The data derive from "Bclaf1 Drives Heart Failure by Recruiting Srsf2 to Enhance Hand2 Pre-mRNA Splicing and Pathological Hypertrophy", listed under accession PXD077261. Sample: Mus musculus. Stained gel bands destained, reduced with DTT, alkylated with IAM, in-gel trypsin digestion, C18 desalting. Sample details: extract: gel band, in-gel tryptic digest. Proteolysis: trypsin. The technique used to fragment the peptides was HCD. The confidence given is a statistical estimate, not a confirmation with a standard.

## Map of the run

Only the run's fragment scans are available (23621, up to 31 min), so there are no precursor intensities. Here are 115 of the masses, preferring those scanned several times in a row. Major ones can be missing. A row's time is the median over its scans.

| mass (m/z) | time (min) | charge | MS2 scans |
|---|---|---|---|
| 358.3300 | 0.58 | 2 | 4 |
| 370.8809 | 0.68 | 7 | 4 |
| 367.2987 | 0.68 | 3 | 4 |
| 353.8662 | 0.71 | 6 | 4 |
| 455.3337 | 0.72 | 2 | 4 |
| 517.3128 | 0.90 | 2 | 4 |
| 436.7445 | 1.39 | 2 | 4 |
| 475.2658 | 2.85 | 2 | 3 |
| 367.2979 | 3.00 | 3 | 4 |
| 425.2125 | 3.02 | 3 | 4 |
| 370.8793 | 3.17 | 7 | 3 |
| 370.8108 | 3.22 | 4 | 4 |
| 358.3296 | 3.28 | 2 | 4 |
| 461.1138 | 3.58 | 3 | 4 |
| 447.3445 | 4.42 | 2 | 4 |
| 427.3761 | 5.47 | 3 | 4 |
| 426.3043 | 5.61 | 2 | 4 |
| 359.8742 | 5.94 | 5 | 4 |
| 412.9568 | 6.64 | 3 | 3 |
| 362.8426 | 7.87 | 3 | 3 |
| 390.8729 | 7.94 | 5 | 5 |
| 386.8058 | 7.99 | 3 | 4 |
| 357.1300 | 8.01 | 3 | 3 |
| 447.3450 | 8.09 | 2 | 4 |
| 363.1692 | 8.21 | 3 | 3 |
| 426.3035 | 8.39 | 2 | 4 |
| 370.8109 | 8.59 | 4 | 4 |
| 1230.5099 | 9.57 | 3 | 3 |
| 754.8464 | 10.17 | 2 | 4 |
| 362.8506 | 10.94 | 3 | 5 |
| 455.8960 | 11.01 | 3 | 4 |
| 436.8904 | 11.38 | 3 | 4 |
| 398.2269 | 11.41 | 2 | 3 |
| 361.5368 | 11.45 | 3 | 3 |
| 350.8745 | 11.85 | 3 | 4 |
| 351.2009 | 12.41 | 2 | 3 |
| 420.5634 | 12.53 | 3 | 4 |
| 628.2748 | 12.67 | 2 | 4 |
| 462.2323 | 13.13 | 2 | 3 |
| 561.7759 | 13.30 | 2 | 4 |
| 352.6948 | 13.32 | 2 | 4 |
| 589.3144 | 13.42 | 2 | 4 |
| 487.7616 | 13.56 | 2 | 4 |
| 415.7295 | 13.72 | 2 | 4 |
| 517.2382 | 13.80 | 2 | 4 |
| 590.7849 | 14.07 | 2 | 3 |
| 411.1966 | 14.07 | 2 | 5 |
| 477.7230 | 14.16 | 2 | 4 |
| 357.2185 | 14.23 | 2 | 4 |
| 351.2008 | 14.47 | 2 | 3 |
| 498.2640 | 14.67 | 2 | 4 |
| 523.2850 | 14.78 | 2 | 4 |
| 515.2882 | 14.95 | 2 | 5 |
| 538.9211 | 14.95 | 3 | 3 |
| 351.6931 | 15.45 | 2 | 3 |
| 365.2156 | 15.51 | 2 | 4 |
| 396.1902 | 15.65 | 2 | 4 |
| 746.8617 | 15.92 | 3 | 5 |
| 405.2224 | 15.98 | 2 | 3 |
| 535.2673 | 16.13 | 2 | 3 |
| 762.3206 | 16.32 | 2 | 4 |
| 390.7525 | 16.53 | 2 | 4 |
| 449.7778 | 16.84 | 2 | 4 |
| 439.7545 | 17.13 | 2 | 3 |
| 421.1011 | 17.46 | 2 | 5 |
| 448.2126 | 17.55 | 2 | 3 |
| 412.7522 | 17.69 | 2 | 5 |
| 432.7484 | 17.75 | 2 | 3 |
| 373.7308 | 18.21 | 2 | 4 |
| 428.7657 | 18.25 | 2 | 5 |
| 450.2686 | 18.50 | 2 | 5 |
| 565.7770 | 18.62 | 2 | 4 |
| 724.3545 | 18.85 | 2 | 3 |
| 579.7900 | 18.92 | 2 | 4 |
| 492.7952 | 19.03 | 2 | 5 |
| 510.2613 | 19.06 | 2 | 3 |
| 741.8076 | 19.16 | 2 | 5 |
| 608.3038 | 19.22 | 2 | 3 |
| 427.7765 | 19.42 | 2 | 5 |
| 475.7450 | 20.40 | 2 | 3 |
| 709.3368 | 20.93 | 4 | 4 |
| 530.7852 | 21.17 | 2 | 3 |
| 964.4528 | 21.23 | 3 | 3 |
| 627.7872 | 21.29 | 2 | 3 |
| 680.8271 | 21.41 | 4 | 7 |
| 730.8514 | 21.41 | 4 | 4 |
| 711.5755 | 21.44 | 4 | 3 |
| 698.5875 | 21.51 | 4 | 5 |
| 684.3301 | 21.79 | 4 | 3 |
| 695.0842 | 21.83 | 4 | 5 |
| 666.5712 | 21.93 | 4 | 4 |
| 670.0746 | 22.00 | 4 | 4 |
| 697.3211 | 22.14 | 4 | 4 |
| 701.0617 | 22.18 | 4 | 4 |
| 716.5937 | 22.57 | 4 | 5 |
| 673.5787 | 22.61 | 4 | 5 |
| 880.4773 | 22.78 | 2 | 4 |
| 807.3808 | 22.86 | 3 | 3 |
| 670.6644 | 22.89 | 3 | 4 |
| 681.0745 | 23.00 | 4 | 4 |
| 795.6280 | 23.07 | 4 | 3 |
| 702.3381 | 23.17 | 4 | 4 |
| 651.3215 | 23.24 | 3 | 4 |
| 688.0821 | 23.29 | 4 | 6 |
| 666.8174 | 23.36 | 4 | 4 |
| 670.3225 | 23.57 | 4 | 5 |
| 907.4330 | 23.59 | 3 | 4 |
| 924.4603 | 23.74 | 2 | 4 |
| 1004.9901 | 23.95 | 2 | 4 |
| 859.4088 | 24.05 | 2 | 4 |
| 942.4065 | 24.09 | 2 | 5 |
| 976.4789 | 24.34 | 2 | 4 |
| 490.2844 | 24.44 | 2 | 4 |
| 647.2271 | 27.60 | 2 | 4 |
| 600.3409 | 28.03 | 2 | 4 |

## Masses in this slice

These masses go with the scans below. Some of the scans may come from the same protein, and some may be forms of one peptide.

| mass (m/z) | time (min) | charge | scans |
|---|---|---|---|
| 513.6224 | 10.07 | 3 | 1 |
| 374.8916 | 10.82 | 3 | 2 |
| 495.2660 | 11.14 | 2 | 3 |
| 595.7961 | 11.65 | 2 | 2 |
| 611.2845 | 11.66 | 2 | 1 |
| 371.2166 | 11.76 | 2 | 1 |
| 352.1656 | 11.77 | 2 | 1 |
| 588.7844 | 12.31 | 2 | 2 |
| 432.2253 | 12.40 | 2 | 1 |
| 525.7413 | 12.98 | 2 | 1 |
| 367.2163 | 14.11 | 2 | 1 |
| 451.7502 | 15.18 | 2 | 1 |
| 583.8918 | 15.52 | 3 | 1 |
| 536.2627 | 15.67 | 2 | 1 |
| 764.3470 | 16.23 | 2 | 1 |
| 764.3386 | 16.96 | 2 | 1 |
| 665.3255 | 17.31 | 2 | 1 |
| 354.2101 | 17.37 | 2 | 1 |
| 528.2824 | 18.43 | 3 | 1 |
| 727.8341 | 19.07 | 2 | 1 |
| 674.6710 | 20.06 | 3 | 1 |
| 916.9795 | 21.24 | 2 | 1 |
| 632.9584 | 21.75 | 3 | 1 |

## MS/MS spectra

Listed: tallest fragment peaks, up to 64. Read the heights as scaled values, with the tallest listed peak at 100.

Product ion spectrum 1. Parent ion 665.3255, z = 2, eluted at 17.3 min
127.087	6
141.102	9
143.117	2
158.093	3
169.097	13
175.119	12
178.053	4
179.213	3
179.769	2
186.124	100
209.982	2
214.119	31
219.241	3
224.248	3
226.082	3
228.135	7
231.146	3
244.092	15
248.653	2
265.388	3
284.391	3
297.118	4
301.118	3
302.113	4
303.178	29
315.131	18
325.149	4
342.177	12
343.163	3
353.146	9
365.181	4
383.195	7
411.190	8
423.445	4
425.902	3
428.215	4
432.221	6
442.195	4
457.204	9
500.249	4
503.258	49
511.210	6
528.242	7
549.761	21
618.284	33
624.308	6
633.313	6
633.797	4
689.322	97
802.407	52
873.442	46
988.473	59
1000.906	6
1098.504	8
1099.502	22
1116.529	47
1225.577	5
Interpretation: NVQDAIADAEQR (prob. 99%)
Source protein: Keratin, type II cytoskeletal 2 epidermal (KRT2, P35908, Homo sapiens) (or a close relative), a common contaminant
Annotated peaks: 158.09 y1-NH3 | 175.12 y1 | 186.12 a2 | 214.12 b2 | 228.14 internal-VQ | 244.09 internal-QD | 303.18 y2 | 315.13 internal-QDA | 325.15 b3-NH3 | 342.18 b3 | 343.16 internal-VQD | 428.22 internal-QDAI | 432.22 y3 | 457.20 b4 | 500.25 a5 | 503.26 y4 | 511.21 b5-NH3 | 528.24 b5 | 549.76 y10-H2O++ | 618.28 y5 | 689.32 y6 | 802.41 y7 | 873.44 y8 | 988.47 y9 | 1099.50 y10-NH3 | 1116.53 y10

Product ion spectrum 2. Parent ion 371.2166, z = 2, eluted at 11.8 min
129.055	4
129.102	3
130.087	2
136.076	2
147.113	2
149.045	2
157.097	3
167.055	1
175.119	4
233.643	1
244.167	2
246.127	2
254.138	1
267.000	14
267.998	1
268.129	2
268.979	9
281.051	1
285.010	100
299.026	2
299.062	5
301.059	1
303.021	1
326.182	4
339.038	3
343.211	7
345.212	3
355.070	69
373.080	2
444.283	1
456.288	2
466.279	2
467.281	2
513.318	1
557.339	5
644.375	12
Interpretation: PSTLPAR (prob. 90%)
Source protein: Microtubule-associated protein 4 (Map4, P27546) (or a close relative)
Annotated peaks: 157.10 a2 | 175.12 y1 | 268.13 b3-H2O | 326.18 y3-NH3 | 343.21 y3 | 456.29 y4 | 557.34 y5 | 644.38 y6

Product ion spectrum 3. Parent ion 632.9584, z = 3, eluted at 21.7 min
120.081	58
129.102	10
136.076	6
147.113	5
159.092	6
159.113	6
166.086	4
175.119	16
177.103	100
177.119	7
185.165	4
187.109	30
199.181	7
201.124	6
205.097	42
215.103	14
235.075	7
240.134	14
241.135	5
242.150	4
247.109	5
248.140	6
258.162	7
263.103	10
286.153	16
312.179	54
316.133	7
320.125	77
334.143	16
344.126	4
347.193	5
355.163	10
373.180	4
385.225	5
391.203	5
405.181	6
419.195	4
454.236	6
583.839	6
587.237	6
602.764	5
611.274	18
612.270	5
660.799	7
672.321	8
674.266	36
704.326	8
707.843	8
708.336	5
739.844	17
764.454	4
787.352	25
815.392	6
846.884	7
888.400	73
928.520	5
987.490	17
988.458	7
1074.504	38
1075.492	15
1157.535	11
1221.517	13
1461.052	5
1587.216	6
Interpretation: GFDVASVM(+15.99)SVTLSC(+57.02)DHR (prob. 99%)
Source protein: Dihydrolipoyllysine-residue acetyltransferase component of pyruvate dehydrogenase complex, mitochondrial (Dlat, Q8BMF4)
Annotated peaks: 120.08 Imm-F | 159.11 internal-SV-CO | 175.12 y1 | 177.10 a2 | 187.11 internal-SV | 201.12 internal-VT | 205.10 b2 | 215.10 internal-DV | 235.08 internal-M(+15.99)S | 263.10 internal-FD | 312.18 y2 | 316.13 internal-SVM(+15.99)-H2O | 320.13 b3 | 334.14 internal-SVM(+15.99) | 405.18 internal-ASVM(+15.99) | 419.20 b4 | 587.24 y4 | 602.76 y10-NH3++ | 611.27 y10++ | 660.80 y11++ | 672.32 y12-CH4SO++ | 674.27 y5 | 704.33 y12++ | 707.84 y13-CH4SO++ | 739.84 y13++ | 787.35 y6 | 846.88 y15++ | 888.40 y7 | 1074.50 y9 | 1157.54 y10-CH4SO

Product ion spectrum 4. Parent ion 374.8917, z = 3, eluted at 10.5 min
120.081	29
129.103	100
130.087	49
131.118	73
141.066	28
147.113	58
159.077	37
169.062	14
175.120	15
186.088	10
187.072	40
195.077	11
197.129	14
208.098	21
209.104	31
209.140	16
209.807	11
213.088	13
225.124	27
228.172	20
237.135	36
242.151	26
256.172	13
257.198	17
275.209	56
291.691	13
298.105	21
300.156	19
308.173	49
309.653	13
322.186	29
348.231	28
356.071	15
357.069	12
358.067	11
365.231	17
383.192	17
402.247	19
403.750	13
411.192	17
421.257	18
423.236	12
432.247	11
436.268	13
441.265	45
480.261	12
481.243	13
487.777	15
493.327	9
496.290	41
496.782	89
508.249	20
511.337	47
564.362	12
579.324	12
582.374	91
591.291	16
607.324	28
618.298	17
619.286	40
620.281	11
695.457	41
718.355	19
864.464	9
Interpretation: LQGEIAHVKK (prob. 99%)
Source protein: Keratin, type II cytoskeletal 2 epidermal (KRT2, P35908, Homo sapiens) (or a close relative), a common contaminant
Annotated peaks: 129.10 y1-H2O | 130.09 y1-NH3 | 147.11 y1 | 225.12 b2-NH3 | 242.15 b2 | 256.17 y4++ | 257.20 y2-H2O | 275.21 y2 | 291.69 y5++ | 300.16 internal-GEI | 308.17 internal-AHV | 322.19 internal-IAH | 348.23 y6++ | 365.23 internal-HVK | 403.75 y7-H2O++ | 411.19 b4-NH3 | 421.26 internal-IAHV | 436.27 internal-AHVK | 441.27 y8++ | 493.33 y4-H2O | 496.29 y9-H2O++ | 496.78 y9-NH3++ | 511.34 y4 | 582.37 y5 | 695.46 y6

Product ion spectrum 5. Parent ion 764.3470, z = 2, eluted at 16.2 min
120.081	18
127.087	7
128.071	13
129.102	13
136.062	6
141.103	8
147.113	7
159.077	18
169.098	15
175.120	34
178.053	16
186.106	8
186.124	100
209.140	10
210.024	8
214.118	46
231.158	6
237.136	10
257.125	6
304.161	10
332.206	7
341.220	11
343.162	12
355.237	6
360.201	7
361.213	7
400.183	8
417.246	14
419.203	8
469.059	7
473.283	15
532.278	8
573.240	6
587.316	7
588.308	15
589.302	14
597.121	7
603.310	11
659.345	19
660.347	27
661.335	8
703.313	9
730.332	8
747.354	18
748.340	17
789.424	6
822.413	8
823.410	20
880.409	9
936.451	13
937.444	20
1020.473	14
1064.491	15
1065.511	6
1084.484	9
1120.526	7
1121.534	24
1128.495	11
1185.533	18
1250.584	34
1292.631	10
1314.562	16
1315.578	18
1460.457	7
Interpretation: none found

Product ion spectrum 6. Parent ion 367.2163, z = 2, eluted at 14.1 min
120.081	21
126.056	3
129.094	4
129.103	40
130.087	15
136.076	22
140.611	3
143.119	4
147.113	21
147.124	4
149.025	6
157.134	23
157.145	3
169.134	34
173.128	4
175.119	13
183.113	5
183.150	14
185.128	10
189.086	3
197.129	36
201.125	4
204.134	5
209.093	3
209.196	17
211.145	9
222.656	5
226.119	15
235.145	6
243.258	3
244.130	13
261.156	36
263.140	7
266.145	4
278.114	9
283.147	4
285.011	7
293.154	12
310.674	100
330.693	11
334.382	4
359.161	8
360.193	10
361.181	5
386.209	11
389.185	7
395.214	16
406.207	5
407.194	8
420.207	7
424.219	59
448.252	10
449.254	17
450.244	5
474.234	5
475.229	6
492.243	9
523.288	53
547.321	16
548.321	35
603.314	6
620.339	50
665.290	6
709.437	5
Interpretation: IPVYGGK (prob. 99%)
Source protein: Collagen alpha-1(XIV) chain (Col14a1, Q80X19)
Annotated peaks: 129.10 y1-H2O | 130.09 y1-NH3 | 136.08 Imm-Y | 147.11 y1 | 169.13 internal-PV-CO | 183.15 a2 | 197.13 internal-PV | 204.13 y2 | 211.15 b2 | 235.15 internal-VY-CO | 244.13 y3-NH3 | 261.16 y3 | 263.14 internal-VY | 278.11 internal-YGG | 310.67 y6++ | 360.19 internal-PVY | 406.21 y4-H2O | 407.19 y4-NH3 | 424.22 y4 | 474.23 internal-PVYGG | 523.29 y5 | 603.31 y6-NH3 | 620.34 y6

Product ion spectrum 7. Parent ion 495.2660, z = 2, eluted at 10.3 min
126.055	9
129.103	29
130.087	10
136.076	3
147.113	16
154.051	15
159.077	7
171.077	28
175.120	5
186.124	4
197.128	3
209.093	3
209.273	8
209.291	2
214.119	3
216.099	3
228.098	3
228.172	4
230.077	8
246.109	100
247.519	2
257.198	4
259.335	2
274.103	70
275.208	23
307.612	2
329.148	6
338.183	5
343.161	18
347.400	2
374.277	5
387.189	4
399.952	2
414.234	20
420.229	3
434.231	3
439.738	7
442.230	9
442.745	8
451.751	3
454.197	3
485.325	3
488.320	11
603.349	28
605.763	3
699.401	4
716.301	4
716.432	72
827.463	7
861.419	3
Interpretation: SE(+57.02)IDNVKK (prob. 60%) or (+57.02)-SEIDNVKK (prob. 30%)
The site of the modification is ambiguous.
Source protein: Keratin, type II cytoskeletal 1 (KRT1, P04264, Homo sapiens) (or a close relative), a common contaminant
Annotated peaks (first sequence): 129.10 y1-H2O | 130.09 y1-NH3 | 147.11 y1 | 186.12 internal-NV-CO | 214.12 internal-NV | 228.17 internal-VK | 230.08 internal-DN | 246.11 a2 | 257.20 y2-H2O | 274.10 b2 | 275.21 y2 | 329.15 internal-DNV | 343.16 internal-IDN | 374.28 y3 | 387.19 b3 | 442.23 internal-IDNV | 442.75 y7-H2O++ | 451.75 y7++ | 488.32 y4 | 603.35 y5 | 699.40 y6-NH3 | 716.43 y6

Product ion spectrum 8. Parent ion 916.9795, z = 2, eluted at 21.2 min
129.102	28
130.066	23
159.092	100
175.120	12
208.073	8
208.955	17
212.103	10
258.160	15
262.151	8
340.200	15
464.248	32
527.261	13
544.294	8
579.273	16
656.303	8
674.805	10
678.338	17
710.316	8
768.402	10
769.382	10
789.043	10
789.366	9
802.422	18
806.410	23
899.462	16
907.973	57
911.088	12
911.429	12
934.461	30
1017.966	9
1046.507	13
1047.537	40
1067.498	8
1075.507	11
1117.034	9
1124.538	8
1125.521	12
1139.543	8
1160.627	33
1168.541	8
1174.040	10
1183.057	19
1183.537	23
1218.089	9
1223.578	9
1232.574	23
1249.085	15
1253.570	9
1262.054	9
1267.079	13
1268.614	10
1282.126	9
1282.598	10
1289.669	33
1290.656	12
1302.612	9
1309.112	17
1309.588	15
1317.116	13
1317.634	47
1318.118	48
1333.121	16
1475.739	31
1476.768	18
Interpretation: QTKWELLQQVDTSTR (prob. 99%)
Source protein: Keratin, type II cytoskeletal 1 (KRT1, P04264, Homo sapiens) (or a close relative), a common contaminant
Annotated peaks: 159.09 Imm-W | 175.12 y1 | 212.10 b2-H2O | 258.16 y2-H2O | 340.20 b3-H2O | 464.25 y4 | 527.26 b4-NH3 | 544.29 b4 | 579.27 y5 | 656.30 b5-NH3 | 678.34 y6 | 768.40 b6-H2O | 769.38 b6-NH3 | 789.37 y7-NH3 | 802.42 y13++ | 806.41 y7 | 907.97 parent-H2O++ | 934.46 y8 | 1047.54 y9 | 1160.63 y10 | 1289.67 y11 | 1475.74 y12

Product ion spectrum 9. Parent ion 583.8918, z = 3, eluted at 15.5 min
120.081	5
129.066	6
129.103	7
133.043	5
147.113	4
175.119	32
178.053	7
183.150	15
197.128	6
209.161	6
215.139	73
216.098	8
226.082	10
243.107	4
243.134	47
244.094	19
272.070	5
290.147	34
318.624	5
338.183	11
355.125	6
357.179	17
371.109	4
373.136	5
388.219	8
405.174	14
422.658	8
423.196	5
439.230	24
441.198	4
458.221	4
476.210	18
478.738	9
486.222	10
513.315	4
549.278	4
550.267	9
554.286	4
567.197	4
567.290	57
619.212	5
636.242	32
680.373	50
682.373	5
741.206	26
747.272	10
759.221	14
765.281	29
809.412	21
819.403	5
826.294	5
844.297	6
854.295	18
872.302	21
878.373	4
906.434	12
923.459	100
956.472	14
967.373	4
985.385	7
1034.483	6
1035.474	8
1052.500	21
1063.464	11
Interpretation: EC(+57.02)C(+57.02)HGDLLEC(+57.02)ADDR (prob. 99%)
Source protein: Albumin (ALB, P02769, Bos taurus), a common contaminant
Annotated peaks: 133.04 Imm-C(cam) | 175.12 y1 | 272.07 b2-H2O | 290.15 y2 | 318.62 y5++ | 371.11 b6-H2O++ | 405.17 y3 | 423.20 internal-HGDL | 476.21 y4 | 619.21 y5-NH3 | 636.24 y5 | 741.21 b6-H2O | 747.27 y6-H2O | 759.22 b6 | 765.28 y6 | 854.30 b7-H2O | 872.30 b7 | 878.37 y7 | 967.37 b8-H2O | 985.39 b8

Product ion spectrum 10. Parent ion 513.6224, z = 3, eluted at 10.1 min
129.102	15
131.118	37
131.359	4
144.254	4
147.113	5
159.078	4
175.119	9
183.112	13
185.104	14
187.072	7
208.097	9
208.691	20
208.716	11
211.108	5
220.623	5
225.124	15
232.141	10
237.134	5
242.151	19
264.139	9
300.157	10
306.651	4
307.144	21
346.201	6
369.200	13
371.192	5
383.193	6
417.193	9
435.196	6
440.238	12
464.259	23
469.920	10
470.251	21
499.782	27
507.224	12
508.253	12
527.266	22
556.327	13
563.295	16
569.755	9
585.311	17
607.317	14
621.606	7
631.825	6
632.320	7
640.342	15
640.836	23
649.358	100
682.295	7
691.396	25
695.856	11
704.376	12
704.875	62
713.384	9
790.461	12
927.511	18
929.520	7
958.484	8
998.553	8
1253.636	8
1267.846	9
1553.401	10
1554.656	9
Against scan 4, the neutral mass is about 416.19 Da heavier. Shared peaks include that scan's b2 and y1. Moved by the same mass, divided by the ion's charge: scan 4's y2 to 691.40 (y5 here), y4 to 927.51 (y7 here), y4++ to 464.26 (y7++ here), y5 to 998.55 (y8 here), y5++ to 499.78 (y8++ here).
Interpretation: LQGEIAHVKKQC(+57.02)K (prob. 99%)
Source protein: Keratin, type II cytoskeletal 2 epidermal (KRT2, P35908, Homo sapiens) (or a close relative), a common contaminant
Annotated peaks: 129.10 y1-H2O | 147.11 y1 | 159.08 internal-GE-CO | 187.07 internal-GE | 225.12 b2-NH3 | 237.13 internal-HV | 242.15 b2 | 300.16 internal-GEI | 307.14 y2 | 346.20 y5++ | 371.19 internal-GEIA | 417.19 y3-H2O | 435.20 y3 | 464.26 y7++ | 499.78 y8++ | 556.33 y9++ | 563.30 y4 | 640.34 y11-H2O++ | 640.84 y11-NH3++ | 649.36 y11++ | 691.40 y5 | 704.38 y12-H2O++ | 704.88 y12-NH3++ | 713.38 y12++ | 790.46 y6 | 927.51 y7 | 998.55 y8

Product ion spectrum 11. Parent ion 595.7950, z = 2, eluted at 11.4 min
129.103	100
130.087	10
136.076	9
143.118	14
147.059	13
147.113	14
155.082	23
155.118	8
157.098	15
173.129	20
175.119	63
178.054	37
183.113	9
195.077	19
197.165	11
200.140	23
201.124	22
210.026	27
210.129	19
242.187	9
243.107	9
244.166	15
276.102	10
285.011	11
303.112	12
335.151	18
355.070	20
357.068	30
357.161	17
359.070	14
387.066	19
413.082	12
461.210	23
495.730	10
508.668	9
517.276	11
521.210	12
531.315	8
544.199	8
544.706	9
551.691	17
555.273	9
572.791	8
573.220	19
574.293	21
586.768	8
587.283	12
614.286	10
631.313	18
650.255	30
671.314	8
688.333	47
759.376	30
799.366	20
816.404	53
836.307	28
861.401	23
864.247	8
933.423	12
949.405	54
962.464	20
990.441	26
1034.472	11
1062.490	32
Interpretation: KLLE(+57.02)GEEC(+57.02)R (prob. 40%) or KLLEGEE(+57.02)C(+57.02)R (prob. 30%) or none of these (prob. 30%)
The site of the modification is ambiguous.
Source protein: Keratin, type II cytoskeletal 2 epidermal (KRT2, P35908, Homo sapiens) (or a close relative), a common contaminant, if the peptide is right
Annotated peaks (first sequence): 175.12 y1 | 242.19 b2 | 335.15 y2 | 587.28 parent-NH3++ | 650.26 y5 | 836.31 y6 | 949.41 y7 | 1062.49 y8

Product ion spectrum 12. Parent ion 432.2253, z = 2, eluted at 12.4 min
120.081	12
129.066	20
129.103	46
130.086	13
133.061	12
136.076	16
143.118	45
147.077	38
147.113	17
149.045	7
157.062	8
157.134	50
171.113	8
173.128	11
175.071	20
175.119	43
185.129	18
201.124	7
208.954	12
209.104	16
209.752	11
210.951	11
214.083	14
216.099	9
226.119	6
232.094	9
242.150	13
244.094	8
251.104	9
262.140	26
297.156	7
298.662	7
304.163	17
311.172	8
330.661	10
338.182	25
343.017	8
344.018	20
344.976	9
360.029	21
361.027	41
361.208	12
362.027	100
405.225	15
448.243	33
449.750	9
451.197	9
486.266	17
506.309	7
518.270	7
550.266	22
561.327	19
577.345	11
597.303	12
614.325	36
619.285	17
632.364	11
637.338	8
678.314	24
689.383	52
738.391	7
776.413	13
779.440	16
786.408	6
Interpretation: SSGALSVDK (prob. 99%)
Source protein: Microtubule-associated protein 4 (Map4, P27546)
Annotated peaks: 129.10 y1-H2O | 130.09 y1-NH3 | 147.08 a2 | 147.11 y1 | 157.06 b2-H2O | 175.07 b2 | 214.08 b3-H2O | 216.10 internal-SGA | 232.09 b3 | 242.15 internal-GAL | 262.14 y2 | 361.21 y3 | 448.24 y4 | 561.33 y5 | 632.36 y6 | 689.38 y7 | 776.41 y8

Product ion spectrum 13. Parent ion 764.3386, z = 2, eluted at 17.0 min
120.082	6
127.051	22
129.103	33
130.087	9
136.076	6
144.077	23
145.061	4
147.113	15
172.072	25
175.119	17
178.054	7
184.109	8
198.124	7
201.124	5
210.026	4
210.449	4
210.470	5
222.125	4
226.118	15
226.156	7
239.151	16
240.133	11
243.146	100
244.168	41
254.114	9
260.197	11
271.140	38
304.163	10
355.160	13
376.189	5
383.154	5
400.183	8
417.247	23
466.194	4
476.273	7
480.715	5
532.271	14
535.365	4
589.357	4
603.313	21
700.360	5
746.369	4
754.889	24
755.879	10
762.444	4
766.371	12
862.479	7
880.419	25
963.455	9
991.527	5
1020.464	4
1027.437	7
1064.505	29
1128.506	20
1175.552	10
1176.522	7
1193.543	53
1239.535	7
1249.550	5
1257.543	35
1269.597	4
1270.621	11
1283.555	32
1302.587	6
Interpretation: (+57.02)-NVETM(+15.99)NYADIER (prob. 80%) or none of these (prob. 20%)
Source protein: Dihydrolipoyllysine-residue succinyltransferase component of 2-oxoglutarate dehydrogenase complex, mitochondrial (Dlst, Q9D2G2), if the peptide is right
Annotated peaks: 136.08 Imm-Y | 144.08 a1 | 172.07 b1 | 175.12 y1 | 243.15 a2 | 254.11 b2-NH3 | 271.14 b2 | 304.16 y2 | 383.15 b3-NH3 | 400.18 b3 | 417.25 y3 | 532.27 y4 | 603.31 y5 | 766.37 y6 | 880.42 y7 | 963.46 y8-CH4SO | 1064.51 y9-CH4SO | 1128.51 y9 | 1193.54 y10-CH4SO | 1239.54 y10-H2O | 1257.54 y10

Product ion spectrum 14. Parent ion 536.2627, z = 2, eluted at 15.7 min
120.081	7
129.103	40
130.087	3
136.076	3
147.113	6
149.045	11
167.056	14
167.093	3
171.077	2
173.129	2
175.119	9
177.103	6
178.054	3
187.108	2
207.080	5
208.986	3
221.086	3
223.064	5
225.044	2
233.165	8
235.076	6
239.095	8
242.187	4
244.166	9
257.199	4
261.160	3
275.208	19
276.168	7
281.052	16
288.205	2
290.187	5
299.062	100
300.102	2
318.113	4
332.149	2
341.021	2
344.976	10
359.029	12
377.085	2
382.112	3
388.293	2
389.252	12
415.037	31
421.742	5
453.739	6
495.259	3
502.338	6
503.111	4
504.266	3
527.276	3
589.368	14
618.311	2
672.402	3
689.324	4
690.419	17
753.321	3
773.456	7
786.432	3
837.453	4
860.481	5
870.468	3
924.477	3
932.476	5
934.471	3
Interpretation: M(+15.99)SM(+15.99)TSILTR (prob. 99%)
Source protein: Leiomodin-2 (Lmod2, Q3UHZ5)
Annotated peaks: 171.08 b2-CH4SO | 175.12 y1 | 207.08 a2 | 235.08 b2 | 276.17 y2 | 318.11 b3-CH4SO | 382.11 b3 | 389.25 y3 | 453.74 y8-H2O++ | 502.34 y4 | 504.27 parent-CH4SO++ | 589.37 y5 | 672.40 y6-H2O | 690.42 y6 | 773.46 y7-CH4SO | 837.45 y7 | 860.48 y8-CH4SO | 924.48 y8

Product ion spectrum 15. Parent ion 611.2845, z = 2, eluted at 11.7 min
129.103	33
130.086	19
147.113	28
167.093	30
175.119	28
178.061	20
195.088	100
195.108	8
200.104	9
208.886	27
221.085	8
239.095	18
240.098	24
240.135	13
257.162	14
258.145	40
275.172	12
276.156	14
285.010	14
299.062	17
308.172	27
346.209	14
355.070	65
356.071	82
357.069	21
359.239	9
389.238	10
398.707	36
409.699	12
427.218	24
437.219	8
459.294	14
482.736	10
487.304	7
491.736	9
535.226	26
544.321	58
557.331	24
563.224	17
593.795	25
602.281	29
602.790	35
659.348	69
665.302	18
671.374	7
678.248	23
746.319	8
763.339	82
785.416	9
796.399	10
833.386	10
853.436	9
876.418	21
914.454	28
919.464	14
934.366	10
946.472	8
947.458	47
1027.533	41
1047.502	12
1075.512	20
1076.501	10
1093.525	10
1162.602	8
Interpretation: (-17.03)-QQEGHDGGAALR (prob. 99%)
Source protein: Leiomodin-2 (Lmod2, Q3UHZ5)
Annotated peaks: 175.12 y1 | 200.10 internal-GAA | 240.10 b2 | 359.24 y3 | 398.71 y8++ | 427.22 y9++ | 482.74 y10-H2O++ | 487.30 y5 | 491.74 y10++ | 535.23 a5 | 544.32 y6 | 563.22 b5 | 602.28 parent-H2O++ | 659.35 y7 | 678.25 b6 | 796.40 y8 | 853.44 y9 | 934.37 b10
Likely co-fragmented peptide: GHLENNPALEK/2 at m/z 611.32, with 147.11 y1 | 195.09 b2 | 276.16 y2 | 308.17 b3 | 389.24 y3 | 557.33 y5 | 665.30 b6 | 671.37 y6 | 785.42 y7 | 833.39 b8 | 914.45 y8 | 946.47 b9 | 1075.51 b10

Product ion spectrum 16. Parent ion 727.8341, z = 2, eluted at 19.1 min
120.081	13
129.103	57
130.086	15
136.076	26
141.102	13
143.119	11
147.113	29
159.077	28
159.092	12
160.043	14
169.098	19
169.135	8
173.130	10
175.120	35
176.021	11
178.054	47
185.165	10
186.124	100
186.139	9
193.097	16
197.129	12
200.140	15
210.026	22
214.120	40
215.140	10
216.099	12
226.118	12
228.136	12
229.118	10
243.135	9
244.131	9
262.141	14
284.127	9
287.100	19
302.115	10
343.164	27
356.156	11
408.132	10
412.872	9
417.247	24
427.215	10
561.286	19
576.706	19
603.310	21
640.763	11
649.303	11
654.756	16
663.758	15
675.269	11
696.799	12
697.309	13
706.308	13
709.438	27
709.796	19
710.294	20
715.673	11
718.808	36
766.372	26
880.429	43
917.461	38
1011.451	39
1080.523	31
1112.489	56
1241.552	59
Interpretation: NVETMNYADIER (prob. 99%)
Source protein: Dihydrolipoyllysine-residue succinyltransferase component of 2-oxoglutarate dehydrogenase complex, mitochondrial (Dlst, Q9D2G2)
Annotated peaks: 136.08 Imm-Y | 175.12 y1 | 186.12 a2 | 214.12 b2 | 343.16 b3 | 417.25 y3 | 603.31 y5 | 766.37 y6 | 880.43 y7 | 1011.45 y8 | 1112.49 y9 | 1241.55 y10

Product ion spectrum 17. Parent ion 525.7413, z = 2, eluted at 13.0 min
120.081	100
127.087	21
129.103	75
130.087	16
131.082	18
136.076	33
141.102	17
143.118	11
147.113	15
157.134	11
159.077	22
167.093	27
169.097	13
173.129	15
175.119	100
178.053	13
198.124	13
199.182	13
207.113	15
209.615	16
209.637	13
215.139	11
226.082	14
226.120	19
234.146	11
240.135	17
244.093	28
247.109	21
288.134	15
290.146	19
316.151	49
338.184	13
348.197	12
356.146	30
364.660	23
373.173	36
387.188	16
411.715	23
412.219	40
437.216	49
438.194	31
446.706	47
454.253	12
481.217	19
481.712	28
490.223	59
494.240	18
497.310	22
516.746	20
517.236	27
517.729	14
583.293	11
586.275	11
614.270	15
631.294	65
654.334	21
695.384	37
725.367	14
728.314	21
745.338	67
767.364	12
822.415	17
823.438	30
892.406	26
Interpretation: ASFNH(+57.02)FDR (prob. 75%) or none of these (prob. 25%)
Source protein: Alpha-actinin-2 (Actn2, Q9JI91) (or a close relative), if the peptide is right
Annotated peaks: 120.08 Imm-F | 131.08 a2 | 159.08 b2 | 175.12 y1 | 288.13 b3-H2O | 290.15 y2 | 316.15 y4++ | 364.66 y5-NH3++ | 373.17 y5++ | 437.22 y3 | 438.19 y6-NH3++ | 446.71 y6++ | 481.22 y7-H2O++ | 481.71 y7-NH3++ | 490.22 y7++ | 586.28 a5 | 614.27 b5 | 631.29 y4 | 728.31 y5-NH3 | 745.34 y5 | 892.41 y6

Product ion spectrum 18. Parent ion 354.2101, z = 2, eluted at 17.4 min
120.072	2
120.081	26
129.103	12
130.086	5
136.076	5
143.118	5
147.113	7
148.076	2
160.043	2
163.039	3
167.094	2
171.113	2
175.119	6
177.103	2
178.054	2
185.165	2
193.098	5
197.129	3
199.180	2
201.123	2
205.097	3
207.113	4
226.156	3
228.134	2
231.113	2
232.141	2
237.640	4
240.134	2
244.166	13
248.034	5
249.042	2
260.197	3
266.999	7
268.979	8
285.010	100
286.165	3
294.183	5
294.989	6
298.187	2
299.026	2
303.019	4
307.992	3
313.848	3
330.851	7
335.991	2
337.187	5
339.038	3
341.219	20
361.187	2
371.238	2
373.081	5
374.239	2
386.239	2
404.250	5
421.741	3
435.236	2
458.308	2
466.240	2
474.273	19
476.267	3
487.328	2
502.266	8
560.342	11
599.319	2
Interpretation: FGVSGIK (prob. 90%)
Source protein: AHNAK nucleoprotein (Ahnak, E9Q616)
Annotated peaks: 120.08 Imm-F | 129.10 y1-H2O | 130.09 y1-NH3 | 147.11 y1 | 177.10 a2 | 205.10 b2 | 260.20 y2 | 386.24 y4-H2O | 404.25 y4 | 560.34 y6

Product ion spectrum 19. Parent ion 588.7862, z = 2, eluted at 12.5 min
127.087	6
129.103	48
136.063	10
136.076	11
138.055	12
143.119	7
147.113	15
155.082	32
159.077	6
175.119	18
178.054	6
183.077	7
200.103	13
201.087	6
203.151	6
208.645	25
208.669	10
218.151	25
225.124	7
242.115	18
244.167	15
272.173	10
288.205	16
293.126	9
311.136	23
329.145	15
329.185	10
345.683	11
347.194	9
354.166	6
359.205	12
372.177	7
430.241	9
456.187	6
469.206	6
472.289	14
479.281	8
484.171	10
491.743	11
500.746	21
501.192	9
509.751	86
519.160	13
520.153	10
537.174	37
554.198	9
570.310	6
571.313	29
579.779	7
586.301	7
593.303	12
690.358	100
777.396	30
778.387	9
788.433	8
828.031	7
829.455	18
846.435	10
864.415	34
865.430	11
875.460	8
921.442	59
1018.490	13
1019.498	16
Interpretation: GTPGSSPYASPR (prob. 99%)
Source protein: Leiomodin-2 (Lmod2, Q3UHZ5)
Annotated peaks: 127.09 internal-PG-CO | 136.08 Imm-Y | 155.08 internal-PG | 159.08 b2 | 175.12 y1 | 242.12 internal-PGS | 272.17 y2 | 329.15 internal-PGSS | 345.68 y6++ | 359.21 y3 | 430.24 y4 | 469.21 b6-H2O | 500.75 y10-H2O++ | 509.75 y10++ | 579.78 parent-H2O++ | 593.30 y5 | 690.36 y6 | 777.40 y7 | 864.42 y8 | 921.44 y9 | 1018.49 y10

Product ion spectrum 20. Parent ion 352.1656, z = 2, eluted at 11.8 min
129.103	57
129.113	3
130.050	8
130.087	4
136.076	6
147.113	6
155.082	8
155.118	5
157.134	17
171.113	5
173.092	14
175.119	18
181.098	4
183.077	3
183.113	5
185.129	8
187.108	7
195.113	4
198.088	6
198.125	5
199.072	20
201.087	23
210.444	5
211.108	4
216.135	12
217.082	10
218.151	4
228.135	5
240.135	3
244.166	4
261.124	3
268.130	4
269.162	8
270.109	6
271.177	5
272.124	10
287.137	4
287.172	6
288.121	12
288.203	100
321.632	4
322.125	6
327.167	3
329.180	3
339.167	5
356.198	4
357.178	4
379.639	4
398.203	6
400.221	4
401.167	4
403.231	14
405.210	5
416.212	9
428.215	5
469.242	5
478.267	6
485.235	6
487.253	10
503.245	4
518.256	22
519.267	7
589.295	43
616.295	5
Interpretation: ESAPGDK (prob. 80%) or none of these (prob. 20%)
Source protein: WW domain-containing adapter protein with coiled-coil (Wac, Q924H7), if the peptide is right
Annotated peaks: 129.10 y1-H2O | 130.09 y1-NH3 | 147.11 y1 | 199.07 b2-H2O | 217.08 b2 | 270.11 b3-H2O | 288.12 b3 | 398.20 y4-H2O | 416.21 y4 | 469.24 y5-H2O | 487.25 y5

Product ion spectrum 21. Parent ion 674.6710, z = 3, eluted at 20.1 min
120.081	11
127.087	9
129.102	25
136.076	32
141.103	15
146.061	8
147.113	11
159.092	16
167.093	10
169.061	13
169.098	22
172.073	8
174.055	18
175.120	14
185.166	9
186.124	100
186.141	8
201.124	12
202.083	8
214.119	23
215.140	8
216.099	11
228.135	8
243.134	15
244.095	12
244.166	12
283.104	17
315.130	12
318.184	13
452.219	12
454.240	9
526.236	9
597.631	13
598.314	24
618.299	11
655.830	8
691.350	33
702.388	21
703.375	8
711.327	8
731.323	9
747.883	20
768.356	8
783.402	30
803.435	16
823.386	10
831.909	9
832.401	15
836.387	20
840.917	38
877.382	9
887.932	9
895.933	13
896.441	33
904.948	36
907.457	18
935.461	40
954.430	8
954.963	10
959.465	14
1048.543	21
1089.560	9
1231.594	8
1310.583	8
Interpretation: NVQDAIADAEQRGEH(+57.02)ALK (prob. 20%) or NVQDAIADAEQRGE(+57.02)HALK (prob. 10%) or NVQDAIADAE(+57.02)QRGEHALK (prob. 10%) or none of these (prob. 60%)
The site of the modification is ambiguous.
Source protein: Keratin, type II cytoskeletal 2 epidermal (KRT2, P35908, Homo sapiens) (or a close relative), a common contaminant, if the peptide is right
Annotated peaks (first sequence): 129.10 y1-H2O | 147.11 y1 | 186.12 a2 | 214.12 b2 | 315.13 internal-QDA | 598.31 y10++ | 655.83 y11++ | 691.35 y12++ | 747.88 y13++ | 783.40 y14++ | 831.91 y15-H2O++ | 832.40 y15-NH3++ | 840.92 y15++ | 895.93 y16-H2O++ | 896.44 y16-NH3++ | 904.95 y16++

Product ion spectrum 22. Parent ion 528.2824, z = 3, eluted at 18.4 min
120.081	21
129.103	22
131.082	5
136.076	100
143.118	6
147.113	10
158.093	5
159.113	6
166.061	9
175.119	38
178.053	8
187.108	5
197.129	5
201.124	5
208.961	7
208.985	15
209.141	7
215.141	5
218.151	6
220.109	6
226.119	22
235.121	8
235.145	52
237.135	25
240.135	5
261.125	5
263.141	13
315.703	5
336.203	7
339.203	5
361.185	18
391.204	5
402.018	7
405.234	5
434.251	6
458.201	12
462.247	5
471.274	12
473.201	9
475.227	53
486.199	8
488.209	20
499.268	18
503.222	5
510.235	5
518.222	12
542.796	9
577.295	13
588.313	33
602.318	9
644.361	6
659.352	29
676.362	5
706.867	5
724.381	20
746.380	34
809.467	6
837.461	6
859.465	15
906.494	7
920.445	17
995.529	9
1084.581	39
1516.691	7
Interpretation: YVVHPQISALNADR (prob. 99%)
Source protein: Large ribosomal subunit protein mL65 (Mrps30, Q9D0G0)
Annotated peaks: 136.08 Imm-Y | 158.09 y1-NH3 | 175.12 y1 | 201.12 internal-IS | 209.14 internal-VH-CO | 226.12 internal-PQ | 235.12 internal-HP | 235.15 a2 | 237.14 internal-VH | 263.14 b2 | 336.20 internal-VVH | 339.20 internal-PQI | 361.19 y3 | 458.20 y4-NH3 | 462.25 internal-VHPQ | 471.27 a4 | 475.23 y4 | 499.27 b4 | 542.80 y10++ | 588.31 y5 | 602.32 y11-H2O++ | 659.35 y6 | 724.38 b6 | 746.38 y7 | 809.47 a7 | 837.46 b7 | 859.47 y8 | 906.49 b8-H2O | 995.53 b9 | 1084.58 y10

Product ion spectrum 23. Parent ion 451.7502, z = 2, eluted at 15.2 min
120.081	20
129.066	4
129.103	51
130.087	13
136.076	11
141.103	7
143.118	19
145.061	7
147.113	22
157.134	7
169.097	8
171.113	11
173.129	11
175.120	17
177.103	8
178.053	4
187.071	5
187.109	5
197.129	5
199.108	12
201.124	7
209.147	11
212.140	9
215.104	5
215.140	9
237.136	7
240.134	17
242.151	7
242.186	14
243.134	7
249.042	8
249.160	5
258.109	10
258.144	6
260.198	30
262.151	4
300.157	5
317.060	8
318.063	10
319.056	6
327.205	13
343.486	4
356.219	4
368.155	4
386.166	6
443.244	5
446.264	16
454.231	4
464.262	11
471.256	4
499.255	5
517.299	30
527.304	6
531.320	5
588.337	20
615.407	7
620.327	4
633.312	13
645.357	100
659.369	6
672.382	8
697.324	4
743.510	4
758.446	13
Interpretation: GSLGAAGELK (prob. 99%)
Source protein: AHNAK nucleoprotein (Ahnak, E9Q616)
Annotated peaks: 129.10 y1-H2O | 130.09 y1-NH3 | 145.06 b2 | 147.11 y1 | 240.13 b3-H2O | 242.15 internal-LGA | 242.19 y2-H2O | 258.11 internal-AGE | 258.14 b3 | 260.20 y2 | 300.16 internal-GEL | 446.26 y4 | 517.30 y5 | 588.34 y6 | 645.36 y7 | 758.45 y8

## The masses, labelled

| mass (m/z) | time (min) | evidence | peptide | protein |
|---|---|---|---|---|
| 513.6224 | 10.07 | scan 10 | LQGEIAHVKKQC(+57.02)K | KRT2 of Homo sapiens (or a close relative), a contaminant |
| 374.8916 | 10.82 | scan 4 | LQGEIAHVKK | KRT2 of Homo sapiens (or a close relative), a contaminant |
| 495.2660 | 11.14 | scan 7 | SE(+57.02)IDNVKK (site uncertain) | KRT1 of Homo sapiens (or a close relative), a contaminant |
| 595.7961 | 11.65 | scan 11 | KLLE(+57.02)GEEC(+57.02)R (only a guess) | KRT2 of Homo sapiens (or a close relative), a contaminant, if the peptide is right |
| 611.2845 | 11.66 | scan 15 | (-17.03)-QQEGHDGGAALR | Lmod2 |
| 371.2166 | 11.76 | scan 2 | PSTLPAR | Map4 (or a close relative) |
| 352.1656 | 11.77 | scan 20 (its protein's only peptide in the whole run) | ESAPGDK (uncertain) | Wac, if the peptide is right (rests on one peptide) |
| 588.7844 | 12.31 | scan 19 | GTPGSSPYASPR | Lmod2 |
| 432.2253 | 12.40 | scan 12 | SSGALSVDK | Map4 |
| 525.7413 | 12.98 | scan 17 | ASFNH(+57.02)FDR (uncertain) | Actn2 (or a close relative), if the peptide is right |
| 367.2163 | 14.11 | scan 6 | IPVYGGK | Col14a1 |
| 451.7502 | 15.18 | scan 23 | GSLGAAGELK | Ahnak |
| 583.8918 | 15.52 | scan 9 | EC(+57.02)C(+57.02)HGDLLEC(+57.02)ADDR | ALB of Bos taurus, a contaminant |
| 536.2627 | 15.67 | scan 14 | M(+15.99)SM(+15.99)TSILTR | Lmod2 |
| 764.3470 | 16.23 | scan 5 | not assigned | - |
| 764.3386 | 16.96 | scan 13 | (+57.02)-NVETM(+15.99)NYADIER (uncertain) | Dlst, if the peptide is right |
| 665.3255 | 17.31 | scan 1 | NVQDAIADAEQR | KRT2 of Homo sapiens (or a close relative), a contaminant |
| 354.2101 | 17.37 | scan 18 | FGVSGIK | Ahnak |
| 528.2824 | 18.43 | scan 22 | YVVHPQISALNADR | Mrps30 |
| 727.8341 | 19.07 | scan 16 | NVETMNYADIER | Dlst |
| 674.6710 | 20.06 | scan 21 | NVQDAIADAEQRGEH(+57.02)ALK (only a guess) | KRT2 of Homo sapiens (or a close relative), a contaminant, if the peptide is right |
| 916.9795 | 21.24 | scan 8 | QTKWELLQQVDTSTR | KRT1 of Homo sapiens (or a close relative), a contaminant |
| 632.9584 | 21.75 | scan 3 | GFDVASVM(+15.99)SVTLSC(+57.02)DHR | Dlat |

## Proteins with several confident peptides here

- Scans 1, 4 and 10: 3 peptides of Keratin, type II cytoskeletal 2 epidermal (KRT2, P35908, Homo sapiens), a common contaminant. These scans cover residues 406-430 of its 639 residues. Scans 11 and 21 may belong here too.
- Scans 2 and 12: 2 peptides of Microtubule-associated protein 4 (Map4, P27546). These scans cover residues 736-742 and 871-879 of its 1125 residues. 1 of the peptides could also come from a close relative.
- Scans 7 and 8: 2 peptides of Keratin, type II cytoskeletal 1 (KRT1, P04264, Homo sapiens), a common contaminant. These scans cover residues 209-223 and 410-417 of its 644 residues.
- Scans 14, 15 and 19: 3 peptides of Leiomodin-2 (Lmod2, Q3UHZ5). These scans cover residues 349-357, 372-383 and 390-401 of its 550 residues.
- Scans 18 and 23: 2 peptides of AHNAK nucleoprotein (Ahnak, E9Q616). These scans cover residues 3210-3216 and 5243-5252 of its 5656 residues.